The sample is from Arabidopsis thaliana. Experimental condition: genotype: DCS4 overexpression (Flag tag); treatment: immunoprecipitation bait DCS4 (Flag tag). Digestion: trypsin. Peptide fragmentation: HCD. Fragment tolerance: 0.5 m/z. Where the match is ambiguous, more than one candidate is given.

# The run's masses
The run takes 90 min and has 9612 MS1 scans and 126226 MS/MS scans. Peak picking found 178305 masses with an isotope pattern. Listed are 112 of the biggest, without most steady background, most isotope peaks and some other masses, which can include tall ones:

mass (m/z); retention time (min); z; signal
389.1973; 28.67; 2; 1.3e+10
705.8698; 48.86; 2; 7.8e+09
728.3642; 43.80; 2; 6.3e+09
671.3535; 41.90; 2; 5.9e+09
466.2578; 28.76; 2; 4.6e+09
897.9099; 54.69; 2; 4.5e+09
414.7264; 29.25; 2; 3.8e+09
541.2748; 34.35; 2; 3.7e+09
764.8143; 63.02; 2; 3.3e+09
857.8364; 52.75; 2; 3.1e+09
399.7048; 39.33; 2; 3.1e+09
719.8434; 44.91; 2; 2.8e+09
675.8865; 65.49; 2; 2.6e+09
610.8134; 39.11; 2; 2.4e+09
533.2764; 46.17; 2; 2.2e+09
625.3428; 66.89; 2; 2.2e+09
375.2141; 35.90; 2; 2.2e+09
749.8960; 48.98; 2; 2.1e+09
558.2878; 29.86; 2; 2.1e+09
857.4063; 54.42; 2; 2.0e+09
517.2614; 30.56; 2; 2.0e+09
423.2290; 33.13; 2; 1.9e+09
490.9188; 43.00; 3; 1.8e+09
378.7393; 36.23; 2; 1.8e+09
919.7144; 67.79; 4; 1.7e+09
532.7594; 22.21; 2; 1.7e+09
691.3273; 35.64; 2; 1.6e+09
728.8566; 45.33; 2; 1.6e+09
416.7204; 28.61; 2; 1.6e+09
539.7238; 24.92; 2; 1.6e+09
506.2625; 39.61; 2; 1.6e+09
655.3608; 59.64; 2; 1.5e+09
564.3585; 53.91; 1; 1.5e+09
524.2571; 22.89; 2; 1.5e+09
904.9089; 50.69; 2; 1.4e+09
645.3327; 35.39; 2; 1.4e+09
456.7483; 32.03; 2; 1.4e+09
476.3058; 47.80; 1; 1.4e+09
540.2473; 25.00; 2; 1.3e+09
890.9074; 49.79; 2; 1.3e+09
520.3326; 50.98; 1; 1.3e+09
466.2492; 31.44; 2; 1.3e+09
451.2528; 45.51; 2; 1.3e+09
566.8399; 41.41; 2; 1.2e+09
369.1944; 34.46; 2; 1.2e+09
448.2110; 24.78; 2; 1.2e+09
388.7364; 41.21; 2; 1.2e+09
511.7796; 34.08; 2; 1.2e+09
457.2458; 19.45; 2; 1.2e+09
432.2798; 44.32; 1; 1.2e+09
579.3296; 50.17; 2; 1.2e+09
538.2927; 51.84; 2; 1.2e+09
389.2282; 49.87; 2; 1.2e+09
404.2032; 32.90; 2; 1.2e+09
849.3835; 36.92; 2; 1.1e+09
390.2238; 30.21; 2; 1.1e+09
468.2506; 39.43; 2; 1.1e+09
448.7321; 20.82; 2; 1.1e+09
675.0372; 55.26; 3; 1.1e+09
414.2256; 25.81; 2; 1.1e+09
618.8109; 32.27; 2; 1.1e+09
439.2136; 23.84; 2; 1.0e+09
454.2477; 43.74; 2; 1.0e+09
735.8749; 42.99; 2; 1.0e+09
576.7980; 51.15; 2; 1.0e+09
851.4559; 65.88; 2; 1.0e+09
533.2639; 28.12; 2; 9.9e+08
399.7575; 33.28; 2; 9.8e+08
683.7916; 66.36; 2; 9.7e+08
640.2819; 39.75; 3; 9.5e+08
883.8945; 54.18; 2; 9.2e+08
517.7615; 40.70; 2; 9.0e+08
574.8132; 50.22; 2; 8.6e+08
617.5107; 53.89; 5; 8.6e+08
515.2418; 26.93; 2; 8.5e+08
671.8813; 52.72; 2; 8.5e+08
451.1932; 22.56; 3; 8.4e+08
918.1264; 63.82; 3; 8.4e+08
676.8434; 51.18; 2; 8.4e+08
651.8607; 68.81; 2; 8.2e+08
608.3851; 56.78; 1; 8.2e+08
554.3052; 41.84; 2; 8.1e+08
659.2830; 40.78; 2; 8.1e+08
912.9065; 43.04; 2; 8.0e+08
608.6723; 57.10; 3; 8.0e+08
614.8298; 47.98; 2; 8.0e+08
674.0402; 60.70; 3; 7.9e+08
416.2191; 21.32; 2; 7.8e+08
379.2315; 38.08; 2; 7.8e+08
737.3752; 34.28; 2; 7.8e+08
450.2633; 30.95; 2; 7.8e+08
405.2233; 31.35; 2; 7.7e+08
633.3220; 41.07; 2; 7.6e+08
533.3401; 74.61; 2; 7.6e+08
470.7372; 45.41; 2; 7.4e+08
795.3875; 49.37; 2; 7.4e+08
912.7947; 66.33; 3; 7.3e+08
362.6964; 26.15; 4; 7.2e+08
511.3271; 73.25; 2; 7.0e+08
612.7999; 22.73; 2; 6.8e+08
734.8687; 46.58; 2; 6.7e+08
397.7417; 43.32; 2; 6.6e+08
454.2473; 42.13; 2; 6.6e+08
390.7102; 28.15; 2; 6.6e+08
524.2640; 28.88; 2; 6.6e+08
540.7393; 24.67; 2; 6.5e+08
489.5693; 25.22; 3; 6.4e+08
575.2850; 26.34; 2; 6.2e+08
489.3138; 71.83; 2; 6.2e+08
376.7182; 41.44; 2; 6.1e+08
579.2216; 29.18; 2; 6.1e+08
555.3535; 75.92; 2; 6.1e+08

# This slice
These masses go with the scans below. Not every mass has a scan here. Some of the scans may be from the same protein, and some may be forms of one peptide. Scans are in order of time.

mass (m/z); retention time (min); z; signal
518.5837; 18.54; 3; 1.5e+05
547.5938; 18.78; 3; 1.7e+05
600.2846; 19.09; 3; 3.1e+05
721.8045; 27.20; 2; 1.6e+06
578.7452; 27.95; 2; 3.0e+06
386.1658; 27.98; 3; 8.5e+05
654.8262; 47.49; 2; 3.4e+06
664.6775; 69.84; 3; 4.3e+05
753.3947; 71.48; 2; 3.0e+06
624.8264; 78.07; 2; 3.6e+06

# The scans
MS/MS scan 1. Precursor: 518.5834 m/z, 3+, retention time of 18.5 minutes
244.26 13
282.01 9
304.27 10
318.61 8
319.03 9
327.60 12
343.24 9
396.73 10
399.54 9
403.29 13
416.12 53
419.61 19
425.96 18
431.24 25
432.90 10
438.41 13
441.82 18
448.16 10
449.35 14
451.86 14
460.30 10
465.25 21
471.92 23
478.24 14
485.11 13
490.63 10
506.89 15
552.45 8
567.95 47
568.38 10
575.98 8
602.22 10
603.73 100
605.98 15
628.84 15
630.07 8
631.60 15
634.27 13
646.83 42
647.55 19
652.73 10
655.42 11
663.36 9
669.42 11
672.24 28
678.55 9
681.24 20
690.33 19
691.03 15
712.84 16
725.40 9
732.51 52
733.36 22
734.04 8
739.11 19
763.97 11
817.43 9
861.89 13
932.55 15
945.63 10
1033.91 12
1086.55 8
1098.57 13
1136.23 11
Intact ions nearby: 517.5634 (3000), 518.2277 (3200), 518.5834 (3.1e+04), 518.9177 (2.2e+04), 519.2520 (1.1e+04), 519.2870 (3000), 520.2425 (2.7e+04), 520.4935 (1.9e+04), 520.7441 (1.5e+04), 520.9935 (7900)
Explained peaks: 416.12 y4, 631.60 y6, 732.51 y7, 431.24 y8(2+), 932.55 y9, 567.95 y11(2+), 603.73 y12(2+), 646.83 y13(2+), 734.04 y15(2+), 244.26 b3-H2O, 690.33 y14(2+) or b15(2+), 733.36 y7+i
Best candidate: SSSSATTAETSKPSGR
Match confidence: 99%
Protein: Lysine--tRNA ligase, chloroplastic/mitochondrial (OVA5, Q9LJE2)

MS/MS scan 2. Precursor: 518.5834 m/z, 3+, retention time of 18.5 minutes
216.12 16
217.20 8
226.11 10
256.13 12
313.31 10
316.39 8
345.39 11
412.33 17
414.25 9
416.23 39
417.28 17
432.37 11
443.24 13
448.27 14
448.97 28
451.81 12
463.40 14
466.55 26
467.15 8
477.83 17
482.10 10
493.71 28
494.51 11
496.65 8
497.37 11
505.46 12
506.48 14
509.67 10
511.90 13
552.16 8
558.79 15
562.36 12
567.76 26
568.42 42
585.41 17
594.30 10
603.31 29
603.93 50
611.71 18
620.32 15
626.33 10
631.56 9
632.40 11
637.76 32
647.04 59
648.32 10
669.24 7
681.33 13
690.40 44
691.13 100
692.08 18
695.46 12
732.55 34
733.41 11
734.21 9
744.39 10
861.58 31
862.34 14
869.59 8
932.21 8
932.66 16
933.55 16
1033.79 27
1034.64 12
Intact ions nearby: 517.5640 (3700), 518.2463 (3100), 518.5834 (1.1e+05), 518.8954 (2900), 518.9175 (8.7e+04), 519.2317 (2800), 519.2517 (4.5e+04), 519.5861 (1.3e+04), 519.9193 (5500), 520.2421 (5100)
Same precursor as scan 1 and at about the same time. Shared peaks include that scan's y4, y6, y7, y9, y11(2+), y12(2+) and y13(2+).
Explained peaks: 416.23 y4, 631.56 y6, 316.39 y6(2+), 732.55 y7, 861.58 y8, 932.66 y9, 467.15 y9(2+), 1033.79 y10, 567.76 y11(2+), 603.31 y12(2+), 647.04 y13(2+), 690.40 b15(2+) or y14(2+), 733.41 y7+i, 1034.64 y10+i
Best candidate: SSSSATTAETSKPSGR
Match confidence: 99%
Protein: Lysine--tRNA ligase, chloroplastic/mitochondrial (OVA5, Q9LJE2)

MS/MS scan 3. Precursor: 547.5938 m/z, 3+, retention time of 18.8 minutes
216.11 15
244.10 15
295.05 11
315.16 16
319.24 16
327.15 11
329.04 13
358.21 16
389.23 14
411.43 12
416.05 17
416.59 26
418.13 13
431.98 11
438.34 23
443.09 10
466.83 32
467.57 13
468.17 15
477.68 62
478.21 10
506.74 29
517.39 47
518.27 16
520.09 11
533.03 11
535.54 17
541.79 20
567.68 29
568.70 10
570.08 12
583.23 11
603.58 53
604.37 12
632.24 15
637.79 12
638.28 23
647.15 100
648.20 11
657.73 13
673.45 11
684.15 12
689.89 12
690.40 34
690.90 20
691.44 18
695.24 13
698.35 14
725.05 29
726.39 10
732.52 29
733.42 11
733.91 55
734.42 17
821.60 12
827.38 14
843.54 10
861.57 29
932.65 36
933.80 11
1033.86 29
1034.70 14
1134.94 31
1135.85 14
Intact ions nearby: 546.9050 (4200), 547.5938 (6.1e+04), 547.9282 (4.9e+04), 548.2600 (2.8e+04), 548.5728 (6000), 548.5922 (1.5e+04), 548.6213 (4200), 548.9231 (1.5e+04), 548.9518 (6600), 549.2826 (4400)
Against scan 1, the neutral mass is about 87.03 Da heavier. The peaks in common include scan 1's y7, y9, y12(2+) and y13(2+).
Explained peaks: 319.24 y3, 732.52 y7, 861.57 y8, 932.65 y9, 466.83 y9(2+), 1033.86 y10, 517.39 y10(2+), 1134.94 y11, 603.58 y12(2+), 647.15 y13(2+), 690.40 y14(2+), 725.05 b16-H2O(2+) or y15-H2O(2+), 733.91 y15(2+) or b16(2+), 541.79 parent-H2O(3+), 733.42 y7+i, 933.80 y9+i, 1034.70 y10+i, 1135.85 y11+i
Best candidate: SSSSSATTAETSKPSGR
Match confidence: 99%
Protein: Lysine--tRNA ligase, chloroplastic/mitochondrial (OVA5, Q9LJE2)

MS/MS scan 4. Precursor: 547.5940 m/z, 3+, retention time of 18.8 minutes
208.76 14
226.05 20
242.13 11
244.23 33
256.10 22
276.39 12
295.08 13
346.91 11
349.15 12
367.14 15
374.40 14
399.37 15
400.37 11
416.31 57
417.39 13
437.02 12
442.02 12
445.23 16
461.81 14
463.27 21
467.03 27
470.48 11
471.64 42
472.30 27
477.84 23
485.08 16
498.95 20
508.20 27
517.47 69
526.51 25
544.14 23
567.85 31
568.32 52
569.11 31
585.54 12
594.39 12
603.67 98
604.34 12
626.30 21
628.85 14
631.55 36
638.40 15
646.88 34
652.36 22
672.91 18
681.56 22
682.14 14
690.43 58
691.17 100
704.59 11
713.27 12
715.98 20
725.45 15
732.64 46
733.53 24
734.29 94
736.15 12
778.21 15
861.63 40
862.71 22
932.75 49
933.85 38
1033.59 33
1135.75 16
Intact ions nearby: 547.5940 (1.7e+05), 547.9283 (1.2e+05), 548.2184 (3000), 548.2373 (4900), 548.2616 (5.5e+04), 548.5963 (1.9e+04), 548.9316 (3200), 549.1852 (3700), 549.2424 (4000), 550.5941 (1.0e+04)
Same precursor as scan 3 and at about the same time. Recurring here: that scan's y8, y9, y9(2+), y10, y10(2+), y12(2+), y13(2+) and y14(2+).
Explained peaks: 416.31 y4, 208.76 y4(2+), 631.55 y6, 732.64 y7, 367.14 y7(2+), 861.63 y8, 932.75 y9, 467.03 y9(2+), 1033.59 y10, 517.47 y10(2+), 567.85 y11(2+), 603.67 y12(2+), 646.88 y13(2+), 690.43 y14(2+), 349.15 b4, 399.37 y4-NH3, 526.51 y5-H2O, 244.23 b3-H2O, 734.29 y15(2+) or b16(2+), 417.39 y4+i, 733.53 y7+i, 862.71 y8+i
Best candidate: SSSSSATTAETSKPSGR
Match confidence: 99%
Protein: Lysine--tRNA ligase, chloroplastic/mitochondrial (OVA5, Q9LJE2)

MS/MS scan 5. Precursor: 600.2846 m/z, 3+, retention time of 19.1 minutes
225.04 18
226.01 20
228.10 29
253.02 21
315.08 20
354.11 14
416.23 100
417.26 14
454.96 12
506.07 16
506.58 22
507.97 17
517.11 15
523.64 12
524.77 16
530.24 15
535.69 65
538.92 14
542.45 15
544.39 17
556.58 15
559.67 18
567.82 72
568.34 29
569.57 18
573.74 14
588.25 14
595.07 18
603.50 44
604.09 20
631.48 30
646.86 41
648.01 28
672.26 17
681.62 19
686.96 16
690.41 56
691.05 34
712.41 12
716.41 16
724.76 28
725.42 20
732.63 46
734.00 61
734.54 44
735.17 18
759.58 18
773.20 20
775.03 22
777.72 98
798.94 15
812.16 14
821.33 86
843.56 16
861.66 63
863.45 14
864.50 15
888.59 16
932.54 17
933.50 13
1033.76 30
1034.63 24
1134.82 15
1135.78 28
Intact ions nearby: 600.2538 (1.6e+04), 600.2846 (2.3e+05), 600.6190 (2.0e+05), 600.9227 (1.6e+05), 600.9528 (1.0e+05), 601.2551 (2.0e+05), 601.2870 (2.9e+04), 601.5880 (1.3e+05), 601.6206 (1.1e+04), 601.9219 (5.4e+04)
Against scan 4, the neutral mass is about 158.07 Da heavier. Shared peaks include scan 4's y7, y8, y9, y10, y11(2+), y12(2+), y13(2+) and y14(2+).
Explained peaks: 416.23 y4, 544.39 y5, 631.48 y6, 732.63 y7, 861.66 y8, 932.54 y9, 1033.76 y10, 1134.82 y11, 567.82 y11(2+), 603.50 y12(2+), 646.86 y13(2+), 690.41 y14(2+), 734.00 y15(2+), 777.72 y16(2+), 821.33 y17(2+), 864.50 y18(2+), 417.26 y4+i, 1034.63 y10+i
Best candidate: ASSSSSSATTAETSKPSGR
Match confidence: 99%
Protein: Lysine--tRNA ligase, chloroplastic/mitochondrial (OVA5, Q9LJE2)

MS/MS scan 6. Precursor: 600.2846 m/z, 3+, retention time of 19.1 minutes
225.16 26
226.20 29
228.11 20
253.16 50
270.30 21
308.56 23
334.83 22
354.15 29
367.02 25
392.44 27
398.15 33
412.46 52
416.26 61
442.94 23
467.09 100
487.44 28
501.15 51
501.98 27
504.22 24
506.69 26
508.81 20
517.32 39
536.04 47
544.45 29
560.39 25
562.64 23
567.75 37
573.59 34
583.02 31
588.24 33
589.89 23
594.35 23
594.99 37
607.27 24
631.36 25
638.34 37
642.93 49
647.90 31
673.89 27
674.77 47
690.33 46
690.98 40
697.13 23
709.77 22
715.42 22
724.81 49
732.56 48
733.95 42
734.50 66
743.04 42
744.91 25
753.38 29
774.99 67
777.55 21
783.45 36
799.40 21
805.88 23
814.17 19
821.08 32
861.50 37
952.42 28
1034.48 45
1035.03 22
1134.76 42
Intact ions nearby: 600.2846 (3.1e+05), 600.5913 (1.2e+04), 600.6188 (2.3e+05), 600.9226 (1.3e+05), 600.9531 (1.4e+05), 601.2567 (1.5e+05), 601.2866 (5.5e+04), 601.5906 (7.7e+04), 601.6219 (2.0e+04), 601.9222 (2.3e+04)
Same precursor as scan 5 and at about the same time. The peaks in common include scan 5's y7, y8, y11, y11(2+), y14(2+), y15(2+), y16(2+) and y17(2+).
Explained peaks: 416.26 y4, 544.45 y5, 631.36 y6, 732.56 y7, 367.02 y7(2+), 861.50 y8, 467.09 y9(2+), 517.32 y10(2+), 1134.76 y11, 567.75 y11(2+), 690.33 y14(2+), 733.95 y15(2+), 777.55 y16(2+), 821.08 y17(2+), 594.35 b7, 715.42 y7-NH3, 228.11 b3-H2O
Best candidate: ASSSSSSATTAETSKPSGR
Match confidence: 99%
Protein: Lysine--tRNA ligase, chloroplastic/mitochondrial (OVA5, Q9LJE2)

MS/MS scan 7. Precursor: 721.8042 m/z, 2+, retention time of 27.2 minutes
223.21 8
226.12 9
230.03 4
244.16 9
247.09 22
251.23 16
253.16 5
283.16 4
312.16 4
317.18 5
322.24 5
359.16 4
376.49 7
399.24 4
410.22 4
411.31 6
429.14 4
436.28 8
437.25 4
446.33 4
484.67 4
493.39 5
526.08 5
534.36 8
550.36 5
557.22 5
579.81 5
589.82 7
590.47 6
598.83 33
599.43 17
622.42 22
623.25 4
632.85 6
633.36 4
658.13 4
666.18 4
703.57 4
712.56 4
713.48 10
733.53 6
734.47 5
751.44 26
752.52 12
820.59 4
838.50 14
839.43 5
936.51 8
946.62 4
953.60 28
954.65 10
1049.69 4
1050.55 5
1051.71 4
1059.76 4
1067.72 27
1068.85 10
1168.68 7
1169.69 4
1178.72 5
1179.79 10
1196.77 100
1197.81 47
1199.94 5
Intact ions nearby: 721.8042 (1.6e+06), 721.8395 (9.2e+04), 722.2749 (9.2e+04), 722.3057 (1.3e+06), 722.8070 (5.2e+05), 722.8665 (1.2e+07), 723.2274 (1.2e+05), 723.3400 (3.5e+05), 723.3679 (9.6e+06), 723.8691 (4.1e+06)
Explained peaks: 247.09 y2, 251.23 b2, 322.24 b3, 436.28 b4, 493.39 b5, 622.42 b6, 751.44 b7, 838.50 b8, 953.60 b9, 1067.72 b10, 534.36 b10(2+), 1196.77 b11, 598.83 b11(2+), 733.53 b7-H2O, 820.59 b8-H2O, 936.51 b9-NH3, 1049.69 b10-H2O, 1050.55 b10-NH3, 1178.72 b11-H2O, 223.21 a2, 623.25 b6+i, 752.52 b7+i, 839.43 b8+i, 954.65 b9+i, 1051.71 b10-NH3+i, 1068.85 b10+i, 1197.81 b11+i
Best candidate: HLANGEESDNEID
Match confidence: 99%
Protein: Lysine--tRNA ligase, chloroplastic/mitochondrial (OVA5, Q9LJE2)

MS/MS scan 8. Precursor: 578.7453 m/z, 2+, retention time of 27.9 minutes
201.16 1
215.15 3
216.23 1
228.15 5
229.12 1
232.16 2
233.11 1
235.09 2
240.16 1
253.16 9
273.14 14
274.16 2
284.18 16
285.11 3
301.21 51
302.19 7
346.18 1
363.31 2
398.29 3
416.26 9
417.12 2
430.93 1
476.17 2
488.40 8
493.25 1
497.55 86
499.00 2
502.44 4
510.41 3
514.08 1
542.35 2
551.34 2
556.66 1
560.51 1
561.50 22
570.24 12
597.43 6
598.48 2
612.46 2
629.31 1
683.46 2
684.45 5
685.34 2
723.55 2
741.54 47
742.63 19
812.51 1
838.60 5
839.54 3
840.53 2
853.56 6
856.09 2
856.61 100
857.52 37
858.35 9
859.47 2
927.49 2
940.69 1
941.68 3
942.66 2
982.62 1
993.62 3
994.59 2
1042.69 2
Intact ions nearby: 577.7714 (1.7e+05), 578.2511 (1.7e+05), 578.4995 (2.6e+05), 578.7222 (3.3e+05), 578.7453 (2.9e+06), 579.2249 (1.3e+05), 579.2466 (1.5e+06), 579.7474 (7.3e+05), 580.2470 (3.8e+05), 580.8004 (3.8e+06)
Explained peaks: 232.16 y2, 363.31 y3, 510.41 y4, 597.43 y5, 684.45 y6, 741.54 y7, 856.61 y8, 993.62 y9, 497.55 y9(2+), 301.21 b2, 416.26 b3, 838.60 y8-H2O, 488.40 y9-H2O(2+), 398.29 b3-H2O, 273.14 a2, 417.12 b3+i, 598.48 y5+i, 685.34 y6+i, 742.63 y7+i, 857.52 y8+i, 994.59 y9+i
Best candidate: YHDGSSFMGR
Match confidence: 99%
Protein: Auxin transport protein BIG (BIG, Q9SRU2)

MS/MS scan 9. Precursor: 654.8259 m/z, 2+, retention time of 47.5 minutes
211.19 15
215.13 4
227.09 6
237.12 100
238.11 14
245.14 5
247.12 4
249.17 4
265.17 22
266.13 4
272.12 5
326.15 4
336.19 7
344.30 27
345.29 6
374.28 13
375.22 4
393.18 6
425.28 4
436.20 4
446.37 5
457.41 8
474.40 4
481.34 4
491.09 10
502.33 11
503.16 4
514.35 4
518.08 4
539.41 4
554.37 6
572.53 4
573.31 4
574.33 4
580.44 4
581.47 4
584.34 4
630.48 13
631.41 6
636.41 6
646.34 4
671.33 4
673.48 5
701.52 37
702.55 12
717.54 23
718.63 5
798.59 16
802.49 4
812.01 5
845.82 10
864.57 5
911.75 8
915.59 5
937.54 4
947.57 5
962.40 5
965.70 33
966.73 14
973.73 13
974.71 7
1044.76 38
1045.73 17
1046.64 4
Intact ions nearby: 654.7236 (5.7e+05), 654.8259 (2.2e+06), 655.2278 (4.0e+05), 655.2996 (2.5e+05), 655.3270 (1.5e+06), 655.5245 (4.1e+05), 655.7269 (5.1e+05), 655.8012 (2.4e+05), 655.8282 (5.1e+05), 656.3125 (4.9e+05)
Explained peaks: 344.30 y3, 717.54 y6, 845.82 y7, 973.73 y9, 1044.76 y10, 265.17 b2, 336.19 b3, 393.18 b4, 965.70 b9, 446.37 b5-H2O, 947.57 b9-H2O, 237.12 a2, 718.63 y6+i, 966.73 b9+i, 974.71 y9+i
Best candidate: TYAGAKPEFPLD
Match confidence: 99%
Protein: Auxin transport protein BIG (BIG, Q9SRU2)

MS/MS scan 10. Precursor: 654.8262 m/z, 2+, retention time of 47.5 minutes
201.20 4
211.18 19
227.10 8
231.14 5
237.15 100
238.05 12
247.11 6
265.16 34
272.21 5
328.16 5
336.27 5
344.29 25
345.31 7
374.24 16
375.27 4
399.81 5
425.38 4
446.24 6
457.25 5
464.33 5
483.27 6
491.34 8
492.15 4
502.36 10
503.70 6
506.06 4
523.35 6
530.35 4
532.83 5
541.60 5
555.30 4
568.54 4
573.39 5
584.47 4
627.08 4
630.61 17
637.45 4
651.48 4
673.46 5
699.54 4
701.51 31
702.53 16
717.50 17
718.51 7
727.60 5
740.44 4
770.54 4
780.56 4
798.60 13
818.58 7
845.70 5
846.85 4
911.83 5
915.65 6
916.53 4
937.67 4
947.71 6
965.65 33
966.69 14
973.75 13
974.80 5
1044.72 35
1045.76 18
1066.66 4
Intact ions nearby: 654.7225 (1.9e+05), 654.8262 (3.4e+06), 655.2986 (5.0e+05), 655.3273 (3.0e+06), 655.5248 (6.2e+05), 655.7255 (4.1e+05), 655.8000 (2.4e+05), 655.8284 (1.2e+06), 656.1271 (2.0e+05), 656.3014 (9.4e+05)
Same precursor as scan 9 and at about the same time. Shared peaks include scan 9's b2, b3, b9, y3, y6, y7, y9 and y10.
Explained peaks: 344.29 y3, 491.34 y4, 717.50 y6, 845.70 y7, 973.75 y9, 1044.72 y10, 265.16 b2, 336.27 b3, 464.33 b5, 818.58 b8, 965.65 b9, 699.54 y6-H2O, 237.15 a2, 718.51 y6+i, 966.69 b9+i, 974.80 y9+i, 1045.76 y10+i
Best candidate: TYAGAKPEFPLD
Match confidence: 99%
Protein: Auxin transport protein BIG (BIG, Q9SRU2)

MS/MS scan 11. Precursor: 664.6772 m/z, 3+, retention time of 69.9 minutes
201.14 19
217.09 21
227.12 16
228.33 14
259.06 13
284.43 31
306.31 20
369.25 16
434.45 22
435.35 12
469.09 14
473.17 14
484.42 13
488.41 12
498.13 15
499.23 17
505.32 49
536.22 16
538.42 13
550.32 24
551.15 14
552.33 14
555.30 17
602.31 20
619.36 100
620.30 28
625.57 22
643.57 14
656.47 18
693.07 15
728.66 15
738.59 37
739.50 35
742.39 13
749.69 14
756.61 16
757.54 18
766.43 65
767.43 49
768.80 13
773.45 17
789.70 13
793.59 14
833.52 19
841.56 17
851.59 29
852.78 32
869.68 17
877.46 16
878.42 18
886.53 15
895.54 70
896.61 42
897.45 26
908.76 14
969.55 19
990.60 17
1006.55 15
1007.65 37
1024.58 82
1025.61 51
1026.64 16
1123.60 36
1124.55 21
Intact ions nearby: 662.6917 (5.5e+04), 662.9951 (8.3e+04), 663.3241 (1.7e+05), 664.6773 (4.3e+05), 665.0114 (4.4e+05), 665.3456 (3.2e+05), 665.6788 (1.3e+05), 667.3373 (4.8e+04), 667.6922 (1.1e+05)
Explained peaks: 306.31 y2, 434.45 y3, 505.32 y4, 619.36 y5, 766.43 y6, 895.54 y7, 1024.58 y8, 1123.60 y9, 284.43 b3, 756.61 b9, 869.68 b10, 877.46 y7-H2O, 1006.55 y8-H2O, 851.59 b10-H2O, 620.30 y5+i, 896.61 y7+i, 1025.61 y8+i, 1124.55 y9+i
Best candidate: LGILGTGGSIVEEFNAQMR
Match confidence: 99%
Protein: Auxin transport protein BIG (BIG, Q9SRU2)

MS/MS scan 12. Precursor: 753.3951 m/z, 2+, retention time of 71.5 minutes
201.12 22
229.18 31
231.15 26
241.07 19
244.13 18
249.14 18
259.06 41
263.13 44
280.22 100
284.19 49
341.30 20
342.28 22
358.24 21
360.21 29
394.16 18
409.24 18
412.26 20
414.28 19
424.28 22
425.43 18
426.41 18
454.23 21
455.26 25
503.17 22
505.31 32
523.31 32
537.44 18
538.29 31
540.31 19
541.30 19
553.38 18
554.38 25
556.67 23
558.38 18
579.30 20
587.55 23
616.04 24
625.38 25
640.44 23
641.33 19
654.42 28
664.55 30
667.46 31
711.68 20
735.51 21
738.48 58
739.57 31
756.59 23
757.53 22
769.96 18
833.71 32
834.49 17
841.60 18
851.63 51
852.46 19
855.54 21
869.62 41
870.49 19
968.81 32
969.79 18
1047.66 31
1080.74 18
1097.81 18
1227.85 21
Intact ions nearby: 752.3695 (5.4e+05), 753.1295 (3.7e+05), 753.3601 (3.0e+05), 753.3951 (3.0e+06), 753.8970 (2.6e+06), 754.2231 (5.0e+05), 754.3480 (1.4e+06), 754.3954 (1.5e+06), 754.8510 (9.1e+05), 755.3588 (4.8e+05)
Relative to scan 11, this peptide measures about 486.23 Da lighter. Recurring here: that scan's b3, b9 and b10. Shifted by that mass: that scan's y6 to 280.22 (y2 here), y7 to 409.24 (y3 here), y8 to 538.29 (y4 here).
Explained peaks: 280.22 y2, 409.24 y3, 538.29 y4, 284.19 b3, 454.23 b5, 756.59 b9, 869.62 b10, 968.81 b11, 1097.81 b12, 537.44 b6-H2O, 738.48 b9-H2O, 851.63 b10-H2O, 739.57 b9-H2O+i, 852.46 b10-H2O+i, 870.49 b10+i, 969.79 b11+i
Best candidate: LGILGTGGSIVEEFN
Match confidence: 99%
Protein: Auxin transport protein BIG (BIG, Q9SRU2)

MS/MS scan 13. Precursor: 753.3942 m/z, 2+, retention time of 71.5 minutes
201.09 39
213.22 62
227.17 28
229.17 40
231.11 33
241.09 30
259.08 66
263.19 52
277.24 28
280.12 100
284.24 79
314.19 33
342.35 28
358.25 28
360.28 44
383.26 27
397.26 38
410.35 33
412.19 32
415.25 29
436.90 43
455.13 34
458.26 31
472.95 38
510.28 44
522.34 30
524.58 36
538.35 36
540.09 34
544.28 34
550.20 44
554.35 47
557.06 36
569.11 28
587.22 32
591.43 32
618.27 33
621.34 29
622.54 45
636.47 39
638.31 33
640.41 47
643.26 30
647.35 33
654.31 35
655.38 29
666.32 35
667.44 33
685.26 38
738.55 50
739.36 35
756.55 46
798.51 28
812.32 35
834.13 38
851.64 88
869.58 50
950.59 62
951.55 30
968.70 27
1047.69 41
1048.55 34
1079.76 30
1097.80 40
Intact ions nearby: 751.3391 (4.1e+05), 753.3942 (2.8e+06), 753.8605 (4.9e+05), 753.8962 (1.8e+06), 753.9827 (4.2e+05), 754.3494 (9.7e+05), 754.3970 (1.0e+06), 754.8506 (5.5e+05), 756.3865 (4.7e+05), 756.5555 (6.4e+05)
Same precursor as scan 12 and at about the same time. Shared peaks include scan 12's b3, b9, b10, b11, b12, y2 and y4.
Explained peaks: 280.12 y2, 538.35 y4, 284.24 b3, 397.26 b4, 756.55 b9, 869.58 b10, 968.70 b11, 1097.80 b12
Best candidate: LGILGTGGSIVEEFN
Match confidence: 99%
Protein: Auxin transport protein BIG (BIG, Q9SRU2)

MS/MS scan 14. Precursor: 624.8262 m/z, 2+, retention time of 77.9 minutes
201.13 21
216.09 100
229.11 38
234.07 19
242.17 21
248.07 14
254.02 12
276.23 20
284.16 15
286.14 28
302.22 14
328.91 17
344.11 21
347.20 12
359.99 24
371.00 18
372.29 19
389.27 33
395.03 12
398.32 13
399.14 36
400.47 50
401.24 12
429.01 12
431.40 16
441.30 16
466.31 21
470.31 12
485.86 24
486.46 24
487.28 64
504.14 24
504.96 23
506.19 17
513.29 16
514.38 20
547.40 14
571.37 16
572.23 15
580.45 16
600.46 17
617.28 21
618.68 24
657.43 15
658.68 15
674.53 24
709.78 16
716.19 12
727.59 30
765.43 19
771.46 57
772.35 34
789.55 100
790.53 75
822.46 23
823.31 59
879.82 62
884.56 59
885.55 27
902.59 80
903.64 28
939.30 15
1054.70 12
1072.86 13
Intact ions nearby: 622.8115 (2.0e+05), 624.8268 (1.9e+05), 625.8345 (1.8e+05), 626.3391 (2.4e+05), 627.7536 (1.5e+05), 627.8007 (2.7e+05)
Explained peaks: 234.07 y3, 347.20 y4, 276.23 b2, 389.27 b3, 617.28 b5, 674.53 b6, 789.55 b7, 902.59 b8, 1072.86 b10, 372.29 b3-NH3, 486.46 b4-H2O, 487.28 b4-NH3, 600.46 b5-NH3, 657.43 b6-NH3, 771.46 b7-H2O, 884.56 b8-H2O, 1054.70 b10-H2O, 772.35 b7-H2O+i, 903.64 b8+i
Best candidate: QFIDIGDILGAS
Match confidence: 99%
Protein: Lysine--tRNA ligase, chloroplastic/mitochondrial (OVA5, Q9LJE2)

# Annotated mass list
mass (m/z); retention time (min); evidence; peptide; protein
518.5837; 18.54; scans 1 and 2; SSSSATTAETSKPSGR; OVA5
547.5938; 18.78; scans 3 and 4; SSSSSATTAETSKPSGR; OVA5
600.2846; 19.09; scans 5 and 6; ASSSSSSATTAETSKPSGR; OVA5
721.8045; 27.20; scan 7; HLANGEESDNEID; OVA5
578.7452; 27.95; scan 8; YHDGSSFMGR; BIG
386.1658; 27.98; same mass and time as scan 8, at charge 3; YHDGSSFMGR; BIG
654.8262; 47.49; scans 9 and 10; TYAGAKPEFPLD; BIG
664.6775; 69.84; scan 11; LGILGTGGSIVEEFNAQMR; BIG
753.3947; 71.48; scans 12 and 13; LGILGTGGSIVEEFN; BIG
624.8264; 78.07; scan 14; QFIDIGDILGAS; OVA5

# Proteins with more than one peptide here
- Scans 1, 2, 3, 4, 5, 6, 7 and 14: 5 peptides of Lysine--tRNA ligase, chloroplastic/mitochondrial (OVA5, Q9LJE2). These scans cover residues 49-67, 122-134 and 182-193 of its 602 residues.
- Scans 8, 9, 10, 11, 12 and 13: 4 peptides of Auxin transport protein BIG (BIG, Q9SRU2). These scans cover residues 2010-2019, 2154-2165 and 2439-2457 of its 5098 residues.